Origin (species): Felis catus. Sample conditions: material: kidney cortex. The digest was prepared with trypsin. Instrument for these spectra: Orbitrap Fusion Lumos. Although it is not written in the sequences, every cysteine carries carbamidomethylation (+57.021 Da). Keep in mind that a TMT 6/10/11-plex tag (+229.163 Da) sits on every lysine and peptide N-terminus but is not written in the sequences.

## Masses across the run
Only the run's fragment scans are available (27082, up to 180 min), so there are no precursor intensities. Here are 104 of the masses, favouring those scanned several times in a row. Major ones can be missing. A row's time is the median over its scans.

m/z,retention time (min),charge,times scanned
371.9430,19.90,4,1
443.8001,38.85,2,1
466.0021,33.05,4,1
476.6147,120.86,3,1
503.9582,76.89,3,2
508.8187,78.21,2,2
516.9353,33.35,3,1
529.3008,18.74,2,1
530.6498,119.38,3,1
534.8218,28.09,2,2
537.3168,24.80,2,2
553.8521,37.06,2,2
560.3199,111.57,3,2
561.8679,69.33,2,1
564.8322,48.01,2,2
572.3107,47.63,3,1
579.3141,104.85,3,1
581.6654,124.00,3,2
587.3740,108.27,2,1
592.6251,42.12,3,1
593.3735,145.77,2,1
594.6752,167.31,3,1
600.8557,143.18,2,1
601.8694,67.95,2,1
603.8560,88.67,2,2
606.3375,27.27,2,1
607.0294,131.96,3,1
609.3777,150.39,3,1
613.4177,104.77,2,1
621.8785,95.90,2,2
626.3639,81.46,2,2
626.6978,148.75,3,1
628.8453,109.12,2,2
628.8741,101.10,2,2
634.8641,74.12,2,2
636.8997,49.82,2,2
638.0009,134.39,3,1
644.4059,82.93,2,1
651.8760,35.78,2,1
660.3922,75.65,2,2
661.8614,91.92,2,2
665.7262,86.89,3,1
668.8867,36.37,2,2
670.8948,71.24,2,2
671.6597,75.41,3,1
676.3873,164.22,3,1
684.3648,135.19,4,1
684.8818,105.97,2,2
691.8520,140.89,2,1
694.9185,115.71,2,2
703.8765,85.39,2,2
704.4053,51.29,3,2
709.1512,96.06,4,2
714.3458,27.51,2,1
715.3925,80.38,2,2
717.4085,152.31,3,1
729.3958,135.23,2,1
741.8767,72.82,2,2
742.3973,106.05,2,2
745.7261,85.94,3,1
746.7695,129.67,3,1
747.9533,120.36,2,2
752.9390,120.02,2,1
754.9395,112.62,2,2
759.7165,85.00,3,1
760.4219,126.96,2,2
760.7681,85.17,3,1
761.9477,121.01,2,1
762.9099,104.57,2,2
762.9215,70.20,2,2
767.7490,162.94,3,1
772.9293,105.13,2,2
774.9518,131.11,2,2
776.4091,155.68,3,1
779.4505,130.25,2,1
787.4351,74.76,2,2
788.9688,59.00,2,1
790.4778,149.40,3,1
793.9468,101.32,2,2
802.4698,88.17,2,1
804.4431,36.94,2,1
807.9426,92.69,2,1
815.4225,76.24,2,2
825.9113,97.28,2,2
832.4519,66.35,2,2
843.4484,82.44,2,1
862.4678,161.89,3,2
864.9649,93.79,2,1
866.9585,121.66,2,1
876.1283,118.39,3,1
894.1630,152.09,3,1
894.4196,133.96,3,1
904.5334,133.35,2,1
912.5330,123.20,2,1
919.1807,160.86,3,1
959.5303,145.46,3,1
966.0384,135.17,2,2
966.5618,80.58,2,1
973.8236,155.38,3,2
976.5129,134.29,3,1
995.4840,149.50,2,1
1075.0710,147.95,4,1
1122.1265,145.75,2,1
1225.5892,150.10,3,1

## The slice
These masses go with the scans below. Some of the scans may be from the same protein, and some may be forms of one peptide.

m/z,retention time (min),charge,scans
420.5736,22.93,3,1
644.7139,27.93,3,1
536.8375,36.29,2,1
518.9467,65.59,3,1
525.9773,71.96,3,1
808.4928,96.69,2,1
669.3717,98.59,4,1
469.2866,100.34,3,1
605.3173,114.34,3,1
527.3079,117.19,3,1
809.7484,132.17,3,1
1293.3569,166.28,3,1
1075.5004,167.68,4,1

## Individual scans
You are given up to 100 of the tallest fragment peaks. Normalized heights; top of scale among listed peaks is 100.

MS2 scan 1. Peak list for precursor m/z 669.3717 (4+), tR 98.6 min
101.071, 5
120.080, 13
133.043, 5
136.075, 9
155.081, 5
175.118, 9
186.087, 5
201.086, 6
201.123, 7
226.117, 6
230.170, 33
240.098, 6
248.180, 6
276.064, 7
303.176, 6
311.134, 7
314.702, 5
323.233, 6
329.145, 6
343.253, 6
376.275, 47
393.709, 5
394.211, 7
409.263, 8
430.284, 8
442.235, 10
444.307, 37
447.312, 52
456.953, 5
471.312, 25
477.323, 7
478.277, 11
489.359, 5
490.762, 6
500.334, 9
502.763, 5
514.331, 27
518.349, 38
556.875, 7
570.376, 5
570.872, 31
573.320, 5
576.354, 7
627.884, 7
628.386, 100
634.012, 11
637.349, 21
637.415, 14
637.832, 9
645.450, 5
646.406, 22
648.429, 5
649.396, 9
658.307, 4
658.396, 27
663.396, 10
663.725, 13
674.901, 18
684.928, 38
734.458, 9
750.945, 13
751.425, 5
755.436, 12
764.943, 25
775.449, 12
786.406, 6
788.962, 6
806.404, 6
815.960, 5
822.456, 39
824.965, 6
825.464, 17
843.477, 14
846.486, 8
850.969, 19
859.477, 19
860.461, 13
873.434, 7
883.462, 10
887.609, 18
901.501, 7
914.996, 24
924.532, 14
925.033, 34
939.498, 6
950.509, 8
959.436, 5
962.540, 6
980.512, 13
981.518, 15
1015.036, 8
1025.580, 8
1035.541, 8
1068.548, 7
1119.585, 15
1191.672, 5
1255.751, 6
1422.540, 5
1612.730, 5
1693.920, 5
Peak labels:
  101.071 immonium Q
  133.043 immonium C(cam)
  230.170 cleaved tag
  311.134 internal QAE-H2O
  329.145 internal QAE
  376.275 y1+
  409.263 b3++
  430.284 y2-NH3+
  447.312 y2+
  514.331 b5++
  518.349 y3+
  570.872 b6++
  628.386 b7++
  646.406 y4+
  684.928 b8++
  764.943 b9++
  775.449 y5+
  822.456 b10++
  846.486 y6+
  850.969 b11++
  914.996 b12++
  950.509 b13++
  1015.036 b14++
Sequence: EKTPLIDLCDGQAEQAAK
How sure: secure

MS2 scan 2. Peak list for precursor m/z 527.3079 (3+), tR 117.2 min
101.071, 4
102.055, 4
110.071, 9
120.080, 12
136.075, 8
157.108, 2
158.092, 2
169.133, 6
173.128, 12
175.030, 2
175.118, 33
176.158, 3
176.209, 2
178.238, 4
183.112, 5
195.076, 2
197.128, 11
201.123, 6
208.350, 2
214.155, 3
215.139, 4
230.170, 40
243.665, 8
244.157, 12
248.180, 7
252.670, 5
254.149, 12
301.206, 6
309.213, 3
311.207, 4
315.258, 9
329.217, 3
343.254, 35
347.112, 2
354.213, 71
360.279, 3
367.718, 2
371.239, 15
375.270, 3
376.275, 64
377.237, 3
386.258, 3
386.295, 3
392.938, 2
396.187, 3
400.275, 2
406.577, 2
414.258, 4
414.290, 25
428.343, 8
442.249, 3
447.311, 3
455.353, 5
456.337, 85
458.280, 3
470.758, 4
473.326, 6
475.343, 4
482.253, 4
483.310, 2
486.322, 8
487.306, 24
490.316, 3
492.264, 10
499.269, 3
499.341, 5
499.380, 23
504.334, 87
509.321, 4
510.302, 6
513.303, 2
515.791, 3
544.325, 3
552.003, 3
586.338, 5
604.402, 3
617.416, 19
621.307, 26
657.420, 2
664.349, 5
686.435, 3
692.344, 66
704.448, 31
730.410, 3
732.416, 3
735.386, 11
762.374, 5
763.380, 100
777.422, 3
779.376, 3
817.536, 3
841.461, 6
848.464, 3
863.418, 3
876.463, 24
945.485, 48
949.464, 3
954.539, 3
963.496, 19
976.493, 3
Peak labels:
  101.071 immonium Q
  102.055 immonium E
  120.080 immonium F
  173.128 internal LS-CO
  183.112 internal LS-H2O
  201.123 internal LS
  230.170 cleaved tag
  244.157 y2-NH3++
  252.670 y2++
  309.213 y3++
  376.275 y1+
  377.237 b1+
  486.322 y2-H2O+
  487.306 y2-NH3+
  492.264 b2+
  504.334 y2+
  617.416 y3+
  621.307 b3+
  664.349 a4+
  686.435 y4-H2O+
  692.344 b4+
  704.448 y4+
  735.386 a5+
  763.380 b5+
  817.536 y5+
  848.464 a6+
  876.463 b6+
  945.485 b7-H2O+
  963.496 b7+
Sequence: FDEAALSIQK
How sure: secure

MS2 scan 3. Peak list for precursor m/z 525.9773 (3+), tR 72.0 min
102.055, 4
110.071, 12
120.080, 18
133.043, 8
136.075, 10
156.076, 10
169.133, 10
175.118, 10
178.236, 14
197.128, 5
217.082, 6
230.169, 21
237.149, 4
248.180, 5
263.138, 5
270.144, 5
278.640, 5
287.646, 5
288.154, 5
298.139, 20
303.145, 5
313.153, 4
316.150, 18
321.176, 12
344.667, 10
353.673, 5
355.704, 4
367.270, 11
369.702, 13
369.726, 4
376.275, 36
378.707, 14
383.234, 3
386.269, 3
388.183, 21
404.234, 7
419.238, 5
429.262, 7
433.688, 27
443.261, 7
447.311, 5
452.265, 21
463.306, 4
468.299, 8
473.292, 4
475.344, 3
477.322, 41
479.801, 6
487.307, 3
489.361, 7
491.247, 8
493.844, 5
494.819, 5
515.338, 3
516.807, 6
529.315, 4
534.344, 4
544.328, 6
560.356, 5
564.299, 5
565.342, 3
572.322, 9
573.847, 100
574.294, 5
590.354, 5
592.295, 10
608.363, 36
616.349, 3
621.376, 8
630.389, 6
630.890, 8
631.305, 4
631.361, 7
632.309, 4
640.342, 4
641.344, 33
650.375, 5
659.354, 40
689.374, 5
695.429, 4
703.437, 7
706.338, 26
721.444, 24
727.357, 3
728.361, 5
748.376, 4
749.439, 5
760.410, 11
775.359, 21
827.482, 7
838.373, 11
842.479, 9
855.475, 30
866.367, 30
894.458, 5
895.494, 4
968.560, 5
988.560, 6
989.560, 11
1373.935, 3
Peak labels:
  230.169 cleaved tag
  376.275 y1+
  404.234 b2+
  473.292 a3+
  477.322 y2+
  529.315 y8-H2O++
  544.328 a4+
  572.322 b4+
  590.354 y3-H2O+
  608.363 y3+
  631.361 a5+
  641.344 b5-H2O+
  659.354 b5+
  703.437 y4-H2O+
  721.444 y4+
  827.482 a7+
  855.475 b7+
  968.560 b8+
Sequence: SSPASPVLMTK
How sure: secure

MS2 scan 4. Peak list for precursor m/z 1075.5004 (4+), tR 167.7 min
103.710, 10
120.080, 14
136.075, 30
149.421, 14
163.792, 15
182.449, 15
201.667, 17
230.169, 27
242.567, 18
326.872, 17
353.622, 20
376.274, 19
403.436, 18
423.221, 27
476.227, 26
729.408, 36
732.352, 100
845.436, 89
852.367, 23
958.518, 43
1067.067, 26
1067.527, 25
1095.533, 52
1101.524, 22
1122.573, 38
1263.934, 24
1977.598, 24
Peak labels:
  120.080 immonium F
  136.075 immonium Y
  230.169 cleaved tag
  476.227 y4+
  732.352 b5+
  845.436 b6+
  852.367 y7+
  958.518 b7+
Sequence: DCAGVILYSAECATQVALDGIQCFGANGYINDFPM[Oxidation]GR
How sure: uncertain

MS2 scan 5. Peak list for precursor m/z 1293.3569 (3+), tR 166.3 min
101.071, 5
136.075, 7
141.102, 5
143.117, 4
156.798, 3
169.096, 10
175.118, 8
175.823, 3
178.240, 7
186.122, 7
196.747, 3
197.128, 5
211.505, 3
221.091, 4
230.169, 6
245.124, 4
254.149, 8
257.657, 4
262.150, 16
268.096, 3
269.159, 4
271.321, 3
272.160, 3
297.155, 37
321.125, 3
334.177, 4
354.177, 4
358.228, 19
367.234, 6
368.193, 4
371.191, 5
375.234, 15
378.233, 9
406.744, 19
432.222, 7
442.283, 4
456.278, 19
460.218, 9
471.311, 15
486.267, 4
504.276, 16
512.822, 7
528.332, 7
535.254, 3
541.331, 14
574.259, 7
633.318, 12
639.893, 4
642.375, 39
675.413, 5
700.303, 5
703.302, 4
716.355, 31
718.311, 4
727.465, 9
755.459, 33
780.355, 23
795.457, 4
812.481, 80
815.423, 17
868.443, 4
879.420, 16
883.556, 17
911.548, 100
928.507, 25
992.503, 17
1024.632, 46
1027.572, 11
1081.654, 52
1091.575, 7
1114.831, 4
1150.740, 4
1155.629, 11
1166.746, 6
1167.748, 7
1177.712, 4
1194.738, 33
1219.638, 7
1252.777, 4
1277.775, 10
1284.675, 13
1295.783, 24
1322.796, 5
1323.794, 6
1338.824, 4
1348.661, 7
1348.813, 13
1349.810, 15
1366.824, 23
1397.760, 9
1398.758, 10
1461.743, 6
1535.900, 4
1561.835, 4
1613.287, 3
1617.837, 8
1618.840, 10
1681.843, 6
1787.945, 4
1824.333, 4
Peak labels:
  101.071 immonium Q
  136.075 immonium Y
  141.102 internal AP-CO
  169.096 internal AP
  175.118 y1+
  221.091 internal YG
  230.169 cleaved tag
  245.124 y2-NH3+
  254.149 internal GIT-H2O
  262.150 y2+
  272.160 internal GIT
  297.155 internal PAQ
  334.177 internal LGY
  358.228 b1+
  368.193 internal APAQ
  371.191 internal LEQ
  375.234 y3+
  460.218 internal PAQY
  471.311 b2+
  486.267 y4-H2O+
  504.276 y4+
  528.332 b3+
  574.259 internal PAQYGG
  633.318 y5+
  642.375 b4+
  716.355 y6-CH4SO+
  727.465 a5+
  755.459 b5+
  780.355 y6+
  795.457 b6-NH3+
  812.481 b6+
  815.423 y7-CH4SO+
  879.420 y7+
  883.556 a7+
  911.548 b7+
  928.507 y8-CH4SO+
  992.503 y8+
  1024.632 b8+
  1027.572 y9-CH4SO+
  1081.654 b9+
  1091.575 y9+
  1155.629 y10-CH4SO+
  1166.746 a10+
  1167.748 a10+ 13C
  1177.712 b10-NH3+
  1194.738 b10+
  1219.638 y10+
  1277.775 b11-H2O+
  1284.675 y11-CH4SO+
  1295.783 b11+
  1338.824 a12+
  1348.813 b12-H2O+
  1349.810 b12-H2O+ 13C
  1366.824 b12+
  1397.760 y12-CH4SO+
  1398.758 y12-CH4SO+ 13C
  1617.837 y14-CH4SO+
  1618.840 y31++
  1681.843 y14+
  1787.945 y16-CH4SO+
Sequence: QLGNLGVLGITAPAQYGGSGLGYLEQVLVM[Oxidation]EEISR
How sure: secure

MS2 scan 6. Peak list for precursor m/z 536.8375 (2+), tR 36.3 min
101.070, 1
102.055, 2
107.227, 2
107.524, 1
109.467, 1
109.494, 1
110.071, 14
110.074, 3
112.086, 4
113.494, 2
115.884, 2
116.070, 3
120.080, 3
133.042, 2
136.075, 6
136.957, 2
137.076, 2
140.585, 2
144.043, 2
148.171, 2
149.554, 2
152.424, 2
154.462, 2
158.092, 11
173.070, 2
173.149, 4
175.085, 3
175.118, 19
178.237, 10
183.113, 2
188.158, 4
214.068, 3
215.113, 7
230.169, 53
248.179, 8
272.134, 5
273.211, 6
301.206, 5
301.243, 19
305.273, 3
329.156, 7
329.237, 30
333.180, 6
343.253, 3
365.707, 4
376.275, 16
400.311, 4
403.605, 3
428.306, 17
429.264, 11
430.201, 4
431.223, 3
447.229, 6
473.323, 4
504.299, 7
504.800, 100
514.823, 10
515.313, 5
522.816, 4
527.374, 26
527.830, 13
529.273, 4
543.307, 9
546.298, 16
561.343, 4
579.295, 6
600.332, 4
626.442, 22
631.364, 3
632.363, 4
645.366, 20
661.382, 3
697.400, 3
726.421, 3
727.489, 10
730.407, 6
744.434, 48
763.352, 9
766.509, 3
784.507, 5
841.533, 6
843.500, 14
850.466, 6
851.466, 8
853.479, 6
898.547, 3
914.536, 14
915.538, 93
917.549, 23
Peak labels:
  112.086 immonium R-NH3
  158.092 y1-NH3+
  175.118 y1+
  215.113 y2-NH3+
  230.169 cleaved tag
  272.134 y3-NH3+
  301.243 a1+
  329.156 y4-NH3+
  329.237 b1+
  400.311 a2+
  428.306 b2+
  430.201 y5-NH3+
  447.229 y5+
  527.374 b3+
  527.830 precursor-H2O++
  529.273 y6-NH3+
  546.298 y6+
  626.442 b4+
  645.366 y7+
  726.421 y8-H2O+
  727.489 b5+
  744.434 y8+
  784.507 b6+
  841.533 b7+
  898.547 b8+
Sequence: VVVVTGGGR
How sure: secure

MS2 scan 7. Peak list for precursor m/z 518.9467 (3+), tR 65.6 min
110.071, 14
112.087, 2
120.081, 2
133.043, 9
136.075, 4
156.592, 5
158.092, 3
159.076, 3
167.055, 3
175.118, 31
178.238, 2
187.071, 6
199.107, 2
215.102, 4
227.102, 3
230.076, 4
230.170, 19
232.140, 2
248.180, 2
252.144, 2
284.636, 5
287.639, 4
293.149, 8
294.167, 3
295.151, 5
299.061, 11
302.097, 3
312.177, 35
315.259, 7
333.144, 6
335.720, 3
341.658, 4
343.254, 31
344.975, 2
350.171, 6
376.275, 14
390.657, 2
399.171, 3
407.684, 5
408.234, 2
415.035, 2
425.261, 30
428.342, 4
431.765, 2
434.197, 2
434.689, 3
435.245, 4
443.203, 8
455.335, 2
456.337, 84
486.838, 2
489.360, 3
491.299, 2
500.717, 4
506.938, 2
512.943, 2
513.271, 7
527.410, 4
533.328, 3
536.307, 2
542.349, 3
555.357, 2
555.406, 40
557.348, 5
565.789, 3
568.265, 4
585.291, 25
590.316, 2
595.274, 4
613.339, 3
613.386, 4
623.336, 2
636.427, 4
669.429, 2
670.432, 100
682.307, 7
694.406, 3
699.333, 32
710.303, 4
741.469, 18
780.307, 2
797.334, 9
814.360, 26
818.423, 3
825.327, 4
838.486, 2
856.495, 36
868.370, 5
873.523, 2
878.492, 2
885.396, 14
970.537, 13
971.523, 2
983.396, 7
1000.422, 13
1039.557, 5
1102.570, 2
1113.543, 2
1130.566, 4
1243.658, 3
Peak labels:
  110.071 immonium H
  112.087 immonium R-NH3
  133.043 immonium C(cam)
  156.592 y2++
  158.092 y1-NH3+
  159.076 internal DA-CO
  175.118 y1+
  187.071 internal DA
  215.102 internal VD
  230.076 internal DN
  230.170 cleaved tag
  284.636 y4-NH3++
  293.149 y4++
  294.167 y2-H2O+
  295.151 y2-NH3+
  302.097 internal DAD
  312.177 y2+
  315.259 a1+
  341.658 y5-NH3++
  343.254 b1+
  350.171 y5++
  399.171 y6-NH3++
  407.684 y6++
  408.234 y3-NH3+
  425.261 y3+
  428.342 a2+
  434.197 y7-H2O++
  434.689 y7-NH3++
  443.203 y7++
  456.337 b2+
  500.717 y8++
  512.943 precursor-H2O+++
  513.271 precursor-NH3+++
  527.410 a3+
  555.406 b3+
  568.265 y4-NH3+
  585.291 y4+
  670.432 b4+
  682.307 y5-NH3+
  699.333 y5+
  741.469 b5+
  797.334 y6-NH3+
  814.360 y6+
  838.486 b6-H2O+
  856.495 b6+
  868.370 y7-NH3+
  885.396 y7+
  970.537 b7+
  983.396 y8-NH3+
  1000.422 y8+
  1102.570 a8+
  1113.543 b8-NH3+
  1130.566 b8+
  1243.658 b9+
Sequence: LLVDADNCLHR
How sure: secure

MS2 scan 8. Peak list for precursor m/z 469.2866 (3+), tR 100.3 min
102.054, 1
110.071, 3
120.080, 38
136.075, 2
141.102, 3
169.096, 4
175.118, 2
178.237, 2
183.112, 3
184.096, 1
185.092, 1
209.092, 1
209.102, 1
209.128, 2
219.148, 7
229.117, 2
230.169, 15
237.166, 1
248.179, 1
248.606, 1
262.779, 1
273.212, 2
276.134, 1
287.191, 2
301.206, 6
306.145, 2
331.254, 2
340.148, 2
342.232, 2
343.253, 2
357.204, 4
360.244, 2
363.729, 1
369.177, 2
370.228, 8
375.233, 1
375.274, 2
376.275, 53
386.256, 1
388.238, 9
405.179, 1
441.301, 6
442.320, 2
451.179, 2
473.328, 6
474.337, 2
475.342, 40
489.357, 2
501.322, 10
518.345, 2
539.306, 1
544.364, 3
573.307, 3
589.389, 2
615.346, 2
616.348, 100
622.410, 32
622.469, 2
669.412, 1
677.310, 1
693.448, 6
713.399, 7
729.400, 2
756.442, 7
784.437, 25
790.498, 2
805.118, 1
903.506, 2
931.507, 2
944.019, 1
Peak labels:
  120.080 immonium F
  141.102 internal PA-CO
  169.096 internal PA
  229.117 internal LD
  230.169 cleaved tag
  273.212 a1+
  301.206 b1+
  360.244 a2+
  370.228 b2-H2O+
  376.275 y1+
  388.238 b2+
  473.328 a3+
  475.342 y2+
  501.322 b3+
  616.348 b4+
  622.410 y3+
  693.448 y4+
  713.399 b5+
  756.442 a6+
  784.437 b6+
  790.498 y5+
  903.506 a7+
  931.507 b7+
Sequence: ASLDPAFVK
How sure: secure

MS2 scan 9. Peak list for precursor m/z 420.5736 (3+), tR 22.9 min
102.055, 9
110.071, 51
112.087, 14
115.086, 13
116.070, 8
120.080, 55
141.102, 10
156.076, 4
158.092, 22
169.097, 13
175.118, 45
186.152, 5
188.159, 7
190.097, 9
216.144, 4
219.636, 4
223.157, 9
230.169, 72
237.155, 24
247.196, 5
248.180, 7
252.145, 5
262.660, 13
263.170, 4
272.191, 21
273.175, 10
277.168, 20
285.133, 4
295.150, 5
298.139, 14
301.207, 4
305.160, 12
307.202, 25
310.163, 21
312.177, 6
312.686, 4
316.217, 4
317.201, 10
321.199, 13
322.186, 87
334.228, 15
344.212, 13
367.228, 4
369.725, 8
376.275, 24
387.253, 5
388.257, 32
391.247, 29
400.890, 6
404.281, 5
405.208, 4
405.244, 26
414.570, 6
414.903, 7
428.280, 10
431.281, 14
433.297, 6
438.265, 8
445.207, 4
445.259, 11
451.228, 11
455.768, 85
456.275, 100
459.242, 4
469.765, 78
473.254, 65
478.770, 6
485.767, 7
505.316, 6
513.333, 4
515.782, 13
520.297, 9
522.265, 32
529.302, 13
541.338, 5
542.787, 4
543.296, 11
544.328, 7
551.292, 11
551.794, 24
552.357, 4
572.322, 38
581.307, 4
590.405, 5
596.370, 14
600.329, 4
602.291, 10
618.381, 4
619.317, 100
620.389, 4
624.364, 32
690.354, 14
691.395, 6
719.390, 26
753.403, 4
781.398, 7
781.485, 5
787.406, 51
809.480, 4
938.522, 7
Peak labels:
  102.055 immonium E
  112.087 immonium R-NH3
  120.080 immonium F
  141.102 internal PA-CO
  158.092 y1-NH3+
  169.097 internal PA
  175.118 y1+
  230.169 cleaved tag
  237.155 b2++
  277.168 b3-NH3++
  298.139 internal PAE
  305.160 y2-NH3+
  310.163 y5++
  312.686 b4-NH3++
  317.201 b1+
  321.199 b4++
  322.186 y2+
  369.725 b5++
  405.244 b6++
  414.570 precursor-H2O+++
  414.903 precursor-H2O+++ 13C
  445.207 internal PAEF
  451.228 y3+
  456.275 b2-NH3+
  469.765 b7++
  522.265 y4+
  543.296 b8++
  602.291 y5-NH3+
  619.317 y5+
  624.364 b4-NH3+
  690.354 y6+
  781.485 a6+
  787.406 y7+
  809.480 b6+
  938.522 b7+
Sequence: SRPAPAEFR
How sure: secure

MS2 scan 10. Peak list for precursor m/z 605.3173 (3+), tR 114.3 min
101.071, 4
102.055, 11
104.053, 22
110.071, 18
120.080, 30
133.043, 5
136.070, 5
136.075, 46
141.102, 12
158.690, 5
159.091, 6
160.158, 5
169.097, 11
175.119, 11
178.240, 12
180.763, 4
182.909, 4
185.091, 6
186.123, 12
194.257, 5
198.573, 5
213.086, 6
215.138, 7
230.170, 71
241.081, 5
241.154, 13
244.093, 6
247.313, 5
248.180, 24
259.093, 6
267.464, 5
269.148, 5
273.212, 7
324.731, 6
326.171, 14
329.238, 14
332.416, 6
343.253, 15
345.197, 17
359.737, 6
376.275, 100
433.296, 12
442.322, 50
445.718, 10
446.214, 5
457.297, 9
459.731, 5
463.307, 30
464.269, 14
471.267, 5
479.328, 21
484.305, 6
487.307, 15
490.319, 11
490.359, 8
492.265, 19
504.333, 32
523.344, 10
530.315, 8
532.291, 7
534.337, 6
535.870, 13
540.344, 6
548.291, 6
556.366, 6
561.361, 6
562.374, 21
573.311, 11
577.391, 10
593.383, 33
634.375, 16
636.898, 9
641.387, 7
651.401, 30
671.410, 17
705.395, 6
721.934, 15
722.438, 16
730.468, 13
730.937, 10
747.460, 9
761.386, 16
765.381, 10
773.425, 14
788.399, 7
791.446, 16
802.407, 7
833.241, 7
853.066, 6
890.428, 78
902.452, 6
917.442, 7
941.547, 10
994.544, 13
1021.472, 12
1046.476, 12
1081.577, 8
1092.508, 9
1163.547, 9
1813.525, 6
Peak labels:
  101.071 immonium Q
  102.055 immonium E
  104.053 immonium M
  120.080 immonium F
  230.170 cleaved tag
  345.197 b1+
  376.275 y1+
  487.307 y2-NH3+
  504.333 y2+
  634.375 y3-NH3+
  651.401 y3+
  722.438 y4+
  761.386 b5+
  890.428 b6+
  1021.472 b7+
  1092.508 b8+
  1163.547 b9+
Sequence: DLSSEEMAAFQK
How sure: secure

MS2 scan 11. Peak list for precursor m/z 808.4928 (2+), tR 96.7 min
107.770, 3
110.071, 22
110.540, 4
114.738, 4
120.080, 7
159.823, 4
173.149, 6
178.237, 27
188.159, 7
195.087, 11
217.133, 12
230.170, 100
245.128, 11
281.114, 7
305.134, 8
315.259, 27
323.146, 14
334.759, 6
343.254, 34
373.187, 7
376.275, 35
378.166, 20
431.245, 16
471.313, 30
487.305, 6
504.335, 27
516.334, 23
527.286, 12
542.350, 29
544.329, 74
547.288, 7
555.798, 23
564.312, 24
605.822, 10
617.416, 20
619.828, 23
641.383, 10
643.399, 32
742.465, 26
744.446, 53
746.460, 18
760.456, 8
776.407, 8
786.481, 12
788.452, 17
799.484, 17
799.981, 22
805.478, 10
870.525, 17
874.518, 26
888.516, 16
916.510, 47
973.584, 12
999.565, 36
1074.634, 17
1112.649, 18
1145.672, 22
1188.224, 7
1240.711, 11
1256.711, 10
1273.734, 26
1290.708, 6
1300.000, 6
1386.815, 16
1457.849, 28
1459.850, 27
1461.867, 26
Peak labels:
  230.170 cleaved tag
  315.259 a1+
  343.254 b1+
  376.275 y1+
  471.313 b2+
  504.335 y2+
  542.350 b3+
  617.416 y3+
  643.399 b4+
  742.465 b5+
  746.460 y4+
  799.484 precursor-H2O++
  799.981 precursor-NH3++
  870.525 b6+
  874.518 y5+
  973.584 y6+
  999.565 b7+
  1074.634 y7+
  1112.649 b8+
  1145.672 y8+
  1240.711 b9+
  1256.711 y9-NH3+
  1273.734 y9+
Sequence: LQATVQELQK
How sure: secure

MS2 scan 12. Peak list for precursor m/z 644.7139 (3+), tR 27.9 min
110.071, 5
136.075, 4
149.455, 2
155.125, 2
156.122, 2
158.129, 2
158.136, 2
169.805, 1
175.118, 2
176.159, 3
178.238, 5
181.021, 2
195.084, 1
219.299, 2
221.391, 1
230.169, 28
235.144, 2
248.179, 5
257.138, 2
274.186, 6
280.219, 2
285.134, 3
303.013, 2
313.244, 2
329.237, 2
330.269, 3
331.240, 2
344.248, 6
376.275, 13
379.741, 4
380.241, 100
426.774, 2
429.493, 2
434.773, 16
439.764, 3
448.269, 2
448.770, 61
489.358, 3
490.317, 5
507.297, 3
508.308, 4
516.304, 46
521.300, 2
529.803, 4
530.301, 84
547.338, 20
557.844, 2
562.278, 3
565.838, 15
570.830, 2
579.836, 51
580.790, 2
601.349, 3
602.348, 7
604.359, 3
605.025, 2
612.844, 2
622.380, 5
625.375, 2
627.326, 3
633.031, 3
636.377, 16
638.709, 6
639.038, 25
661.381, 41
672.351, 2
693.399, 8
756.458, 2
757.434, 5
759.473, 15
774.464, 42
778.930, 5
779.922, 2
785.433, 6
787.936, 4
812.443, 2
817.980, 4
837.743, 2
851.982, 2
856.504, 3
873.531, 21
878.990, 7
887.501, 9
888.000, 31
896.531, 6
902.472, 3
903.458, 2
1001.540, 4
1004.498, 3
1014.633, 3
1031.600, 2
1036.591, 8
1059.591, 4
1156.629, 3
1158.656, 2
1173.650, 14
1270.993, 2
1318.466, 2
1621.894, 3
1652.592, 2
Peak labels:
  110.071 immonium H
  136.075 immonium Y
  230.169 cleaved tag
  376.275 y1+
  380.241 b3++
  439.764 b4-H2O++
  448.770 b4++
  490.317 y2+
  521.300 b5-H2O++
  530.301 b5++
  547.338 y3+
  570.830 b6-H2O++
  579.836 b6++
  636.377 b7++
  638.709 precursor-H2O+++
  639.038 precursor-NH3+++
  661.381 y4+
  693.399 b8++
  757.434 y5-NH3+
  759.473 b3+
  774.464 y5+
  778.930 b10++
  856.504 y6-NH3+
  873.531 y6+
  896.531 b4+
  1031.600 a5+
  1036.591 y7+
  1059.591 b5+
  1156.629 y8-NH3+
  1158.656 b6+
  1173.650 y8+
Sequence: KGDHYVLNGNK
How sure: secure

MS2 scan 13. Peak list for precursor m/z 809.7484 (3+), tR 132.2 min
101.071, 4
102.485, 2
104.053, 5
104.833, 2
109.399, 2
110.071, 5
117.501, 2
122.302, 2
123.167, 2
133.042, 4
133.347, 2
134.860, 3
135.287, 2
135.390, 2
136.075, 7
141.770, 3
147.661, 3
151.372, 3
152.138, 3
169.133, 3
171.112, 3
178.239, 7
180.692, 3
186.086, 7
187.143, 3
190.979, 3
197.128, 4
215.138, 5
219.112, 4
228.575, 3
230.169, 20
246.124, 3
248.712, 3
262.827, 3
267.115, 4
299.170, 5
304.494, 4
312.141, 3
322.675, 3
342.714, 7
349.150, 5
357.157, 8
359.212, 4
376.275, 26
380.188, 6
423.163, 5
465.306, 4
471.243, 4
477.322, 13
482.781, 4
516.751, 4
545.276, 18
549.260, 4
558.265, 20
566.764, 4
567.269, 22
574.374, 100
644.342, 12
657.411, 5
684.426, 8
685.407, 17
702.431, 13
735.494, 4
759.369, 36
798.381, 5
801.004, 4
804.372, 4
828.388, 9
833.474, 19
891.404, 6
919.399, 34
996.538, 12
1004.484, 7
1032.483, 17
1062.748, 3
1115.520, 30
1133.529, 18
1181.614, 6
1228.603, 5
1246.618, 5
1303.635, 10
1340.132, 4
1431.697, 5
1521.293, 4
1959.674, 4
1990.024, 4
Peak labels:
  101.071 immonium Q
  104.053 immonium M
  133.042 immonium C(cam)
  136.075 immonium Y
  171.112 internal LG
  186.086 internal GQ
  187.143 internal LT-CO
  197.128 internal LT-H2O
  215.138 internal LT
  230.169 cleaved tag
  299.170 internal LGQ
  342.714 y4-H2O++
  349.150 internal GQY
  357.157 internal MQP
  359.212 b1+
  376.275 y1+
  477.322 y2+
  545.276 b3+
  574.374 y3+
  644.342 b4+
  684.426 y4-H2O+
  685.407 y4-NH3+
  702.431 y4+
  759.369 b5+
  833.474 y5+
  891.404 a6+
  919.399 b6+
  996.538 y6+
  1004.484 a7+
  1032.483 b7+
  1115.520 b8-H2O+
  1133.529 b8+
  1181.614 y8+
  1228.603 b9-H2O+
  1246.618 b9+
  1303.635 b10+
  1431.697 b11+
Sequence: EADVDCLTLGQYMQPTK
How sure: secure

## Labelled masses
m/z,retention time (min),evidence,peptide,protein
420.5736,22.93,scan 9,SRPAPAEFR,Sulfurtransferase (A0ABI7XSB2)
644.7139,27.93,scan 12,KGDHYVLNGNK,IVD
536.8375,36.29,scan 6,VVVVTGGGR,HSD17B14
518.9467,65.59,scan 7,LLVDADNCLHR,FAM120A
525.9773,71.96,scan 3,SSPASPVLMTK,Solute carrier family 26 member 6 (A0ABI8ACV7)
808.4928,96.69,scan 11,LQATVQELQK,CORO1A
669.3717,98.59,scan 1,EKTPLIDLCDGQAEQAAK,FAM120A
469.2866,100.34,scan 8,ASLDPAFVK,Sulfurtransferase (A0ABI7XSB2)
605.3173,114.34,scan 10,DLSSEEMAAFQK,MRPL11
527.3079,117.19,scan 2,FDEAALSIQK,NAPG
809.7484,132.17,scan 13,EADVDCLTLGQYMQPTK,LIAS
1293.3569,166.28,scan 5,QLGNLGVLGITAPAQYGGSGLGYLEQVLVM[Oxidation]EEISR,IVD
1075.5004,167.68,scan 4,DCAGVILYSAECATQVALDGIQCFGANGYINDFPM[Oxidation]GR (uncertain),"IVD, if the peptide is right"

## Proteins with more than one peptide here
- Scans 1 and 7: 2 peptides of Family with sequence similarity 120A (FAM120A, A0ABI7WZ86). These scans cover residues 46-56 and 814-831 of its 1069 residues.
- Scans 5 and 12: 2 peptides of Isovaleryl-CoA dehydrogenase, mitochondrial (IVD, A0ABI7Y7Z3). These scans cover residues 89-123 and 189-199 of its 429 residues. Scan 4 may belong here too.
- Scans 8 and 9: 2 peptides of Sulfurtransferase (A0ABI7XSB2). These scans cover residues 453-470 of its 603 residues.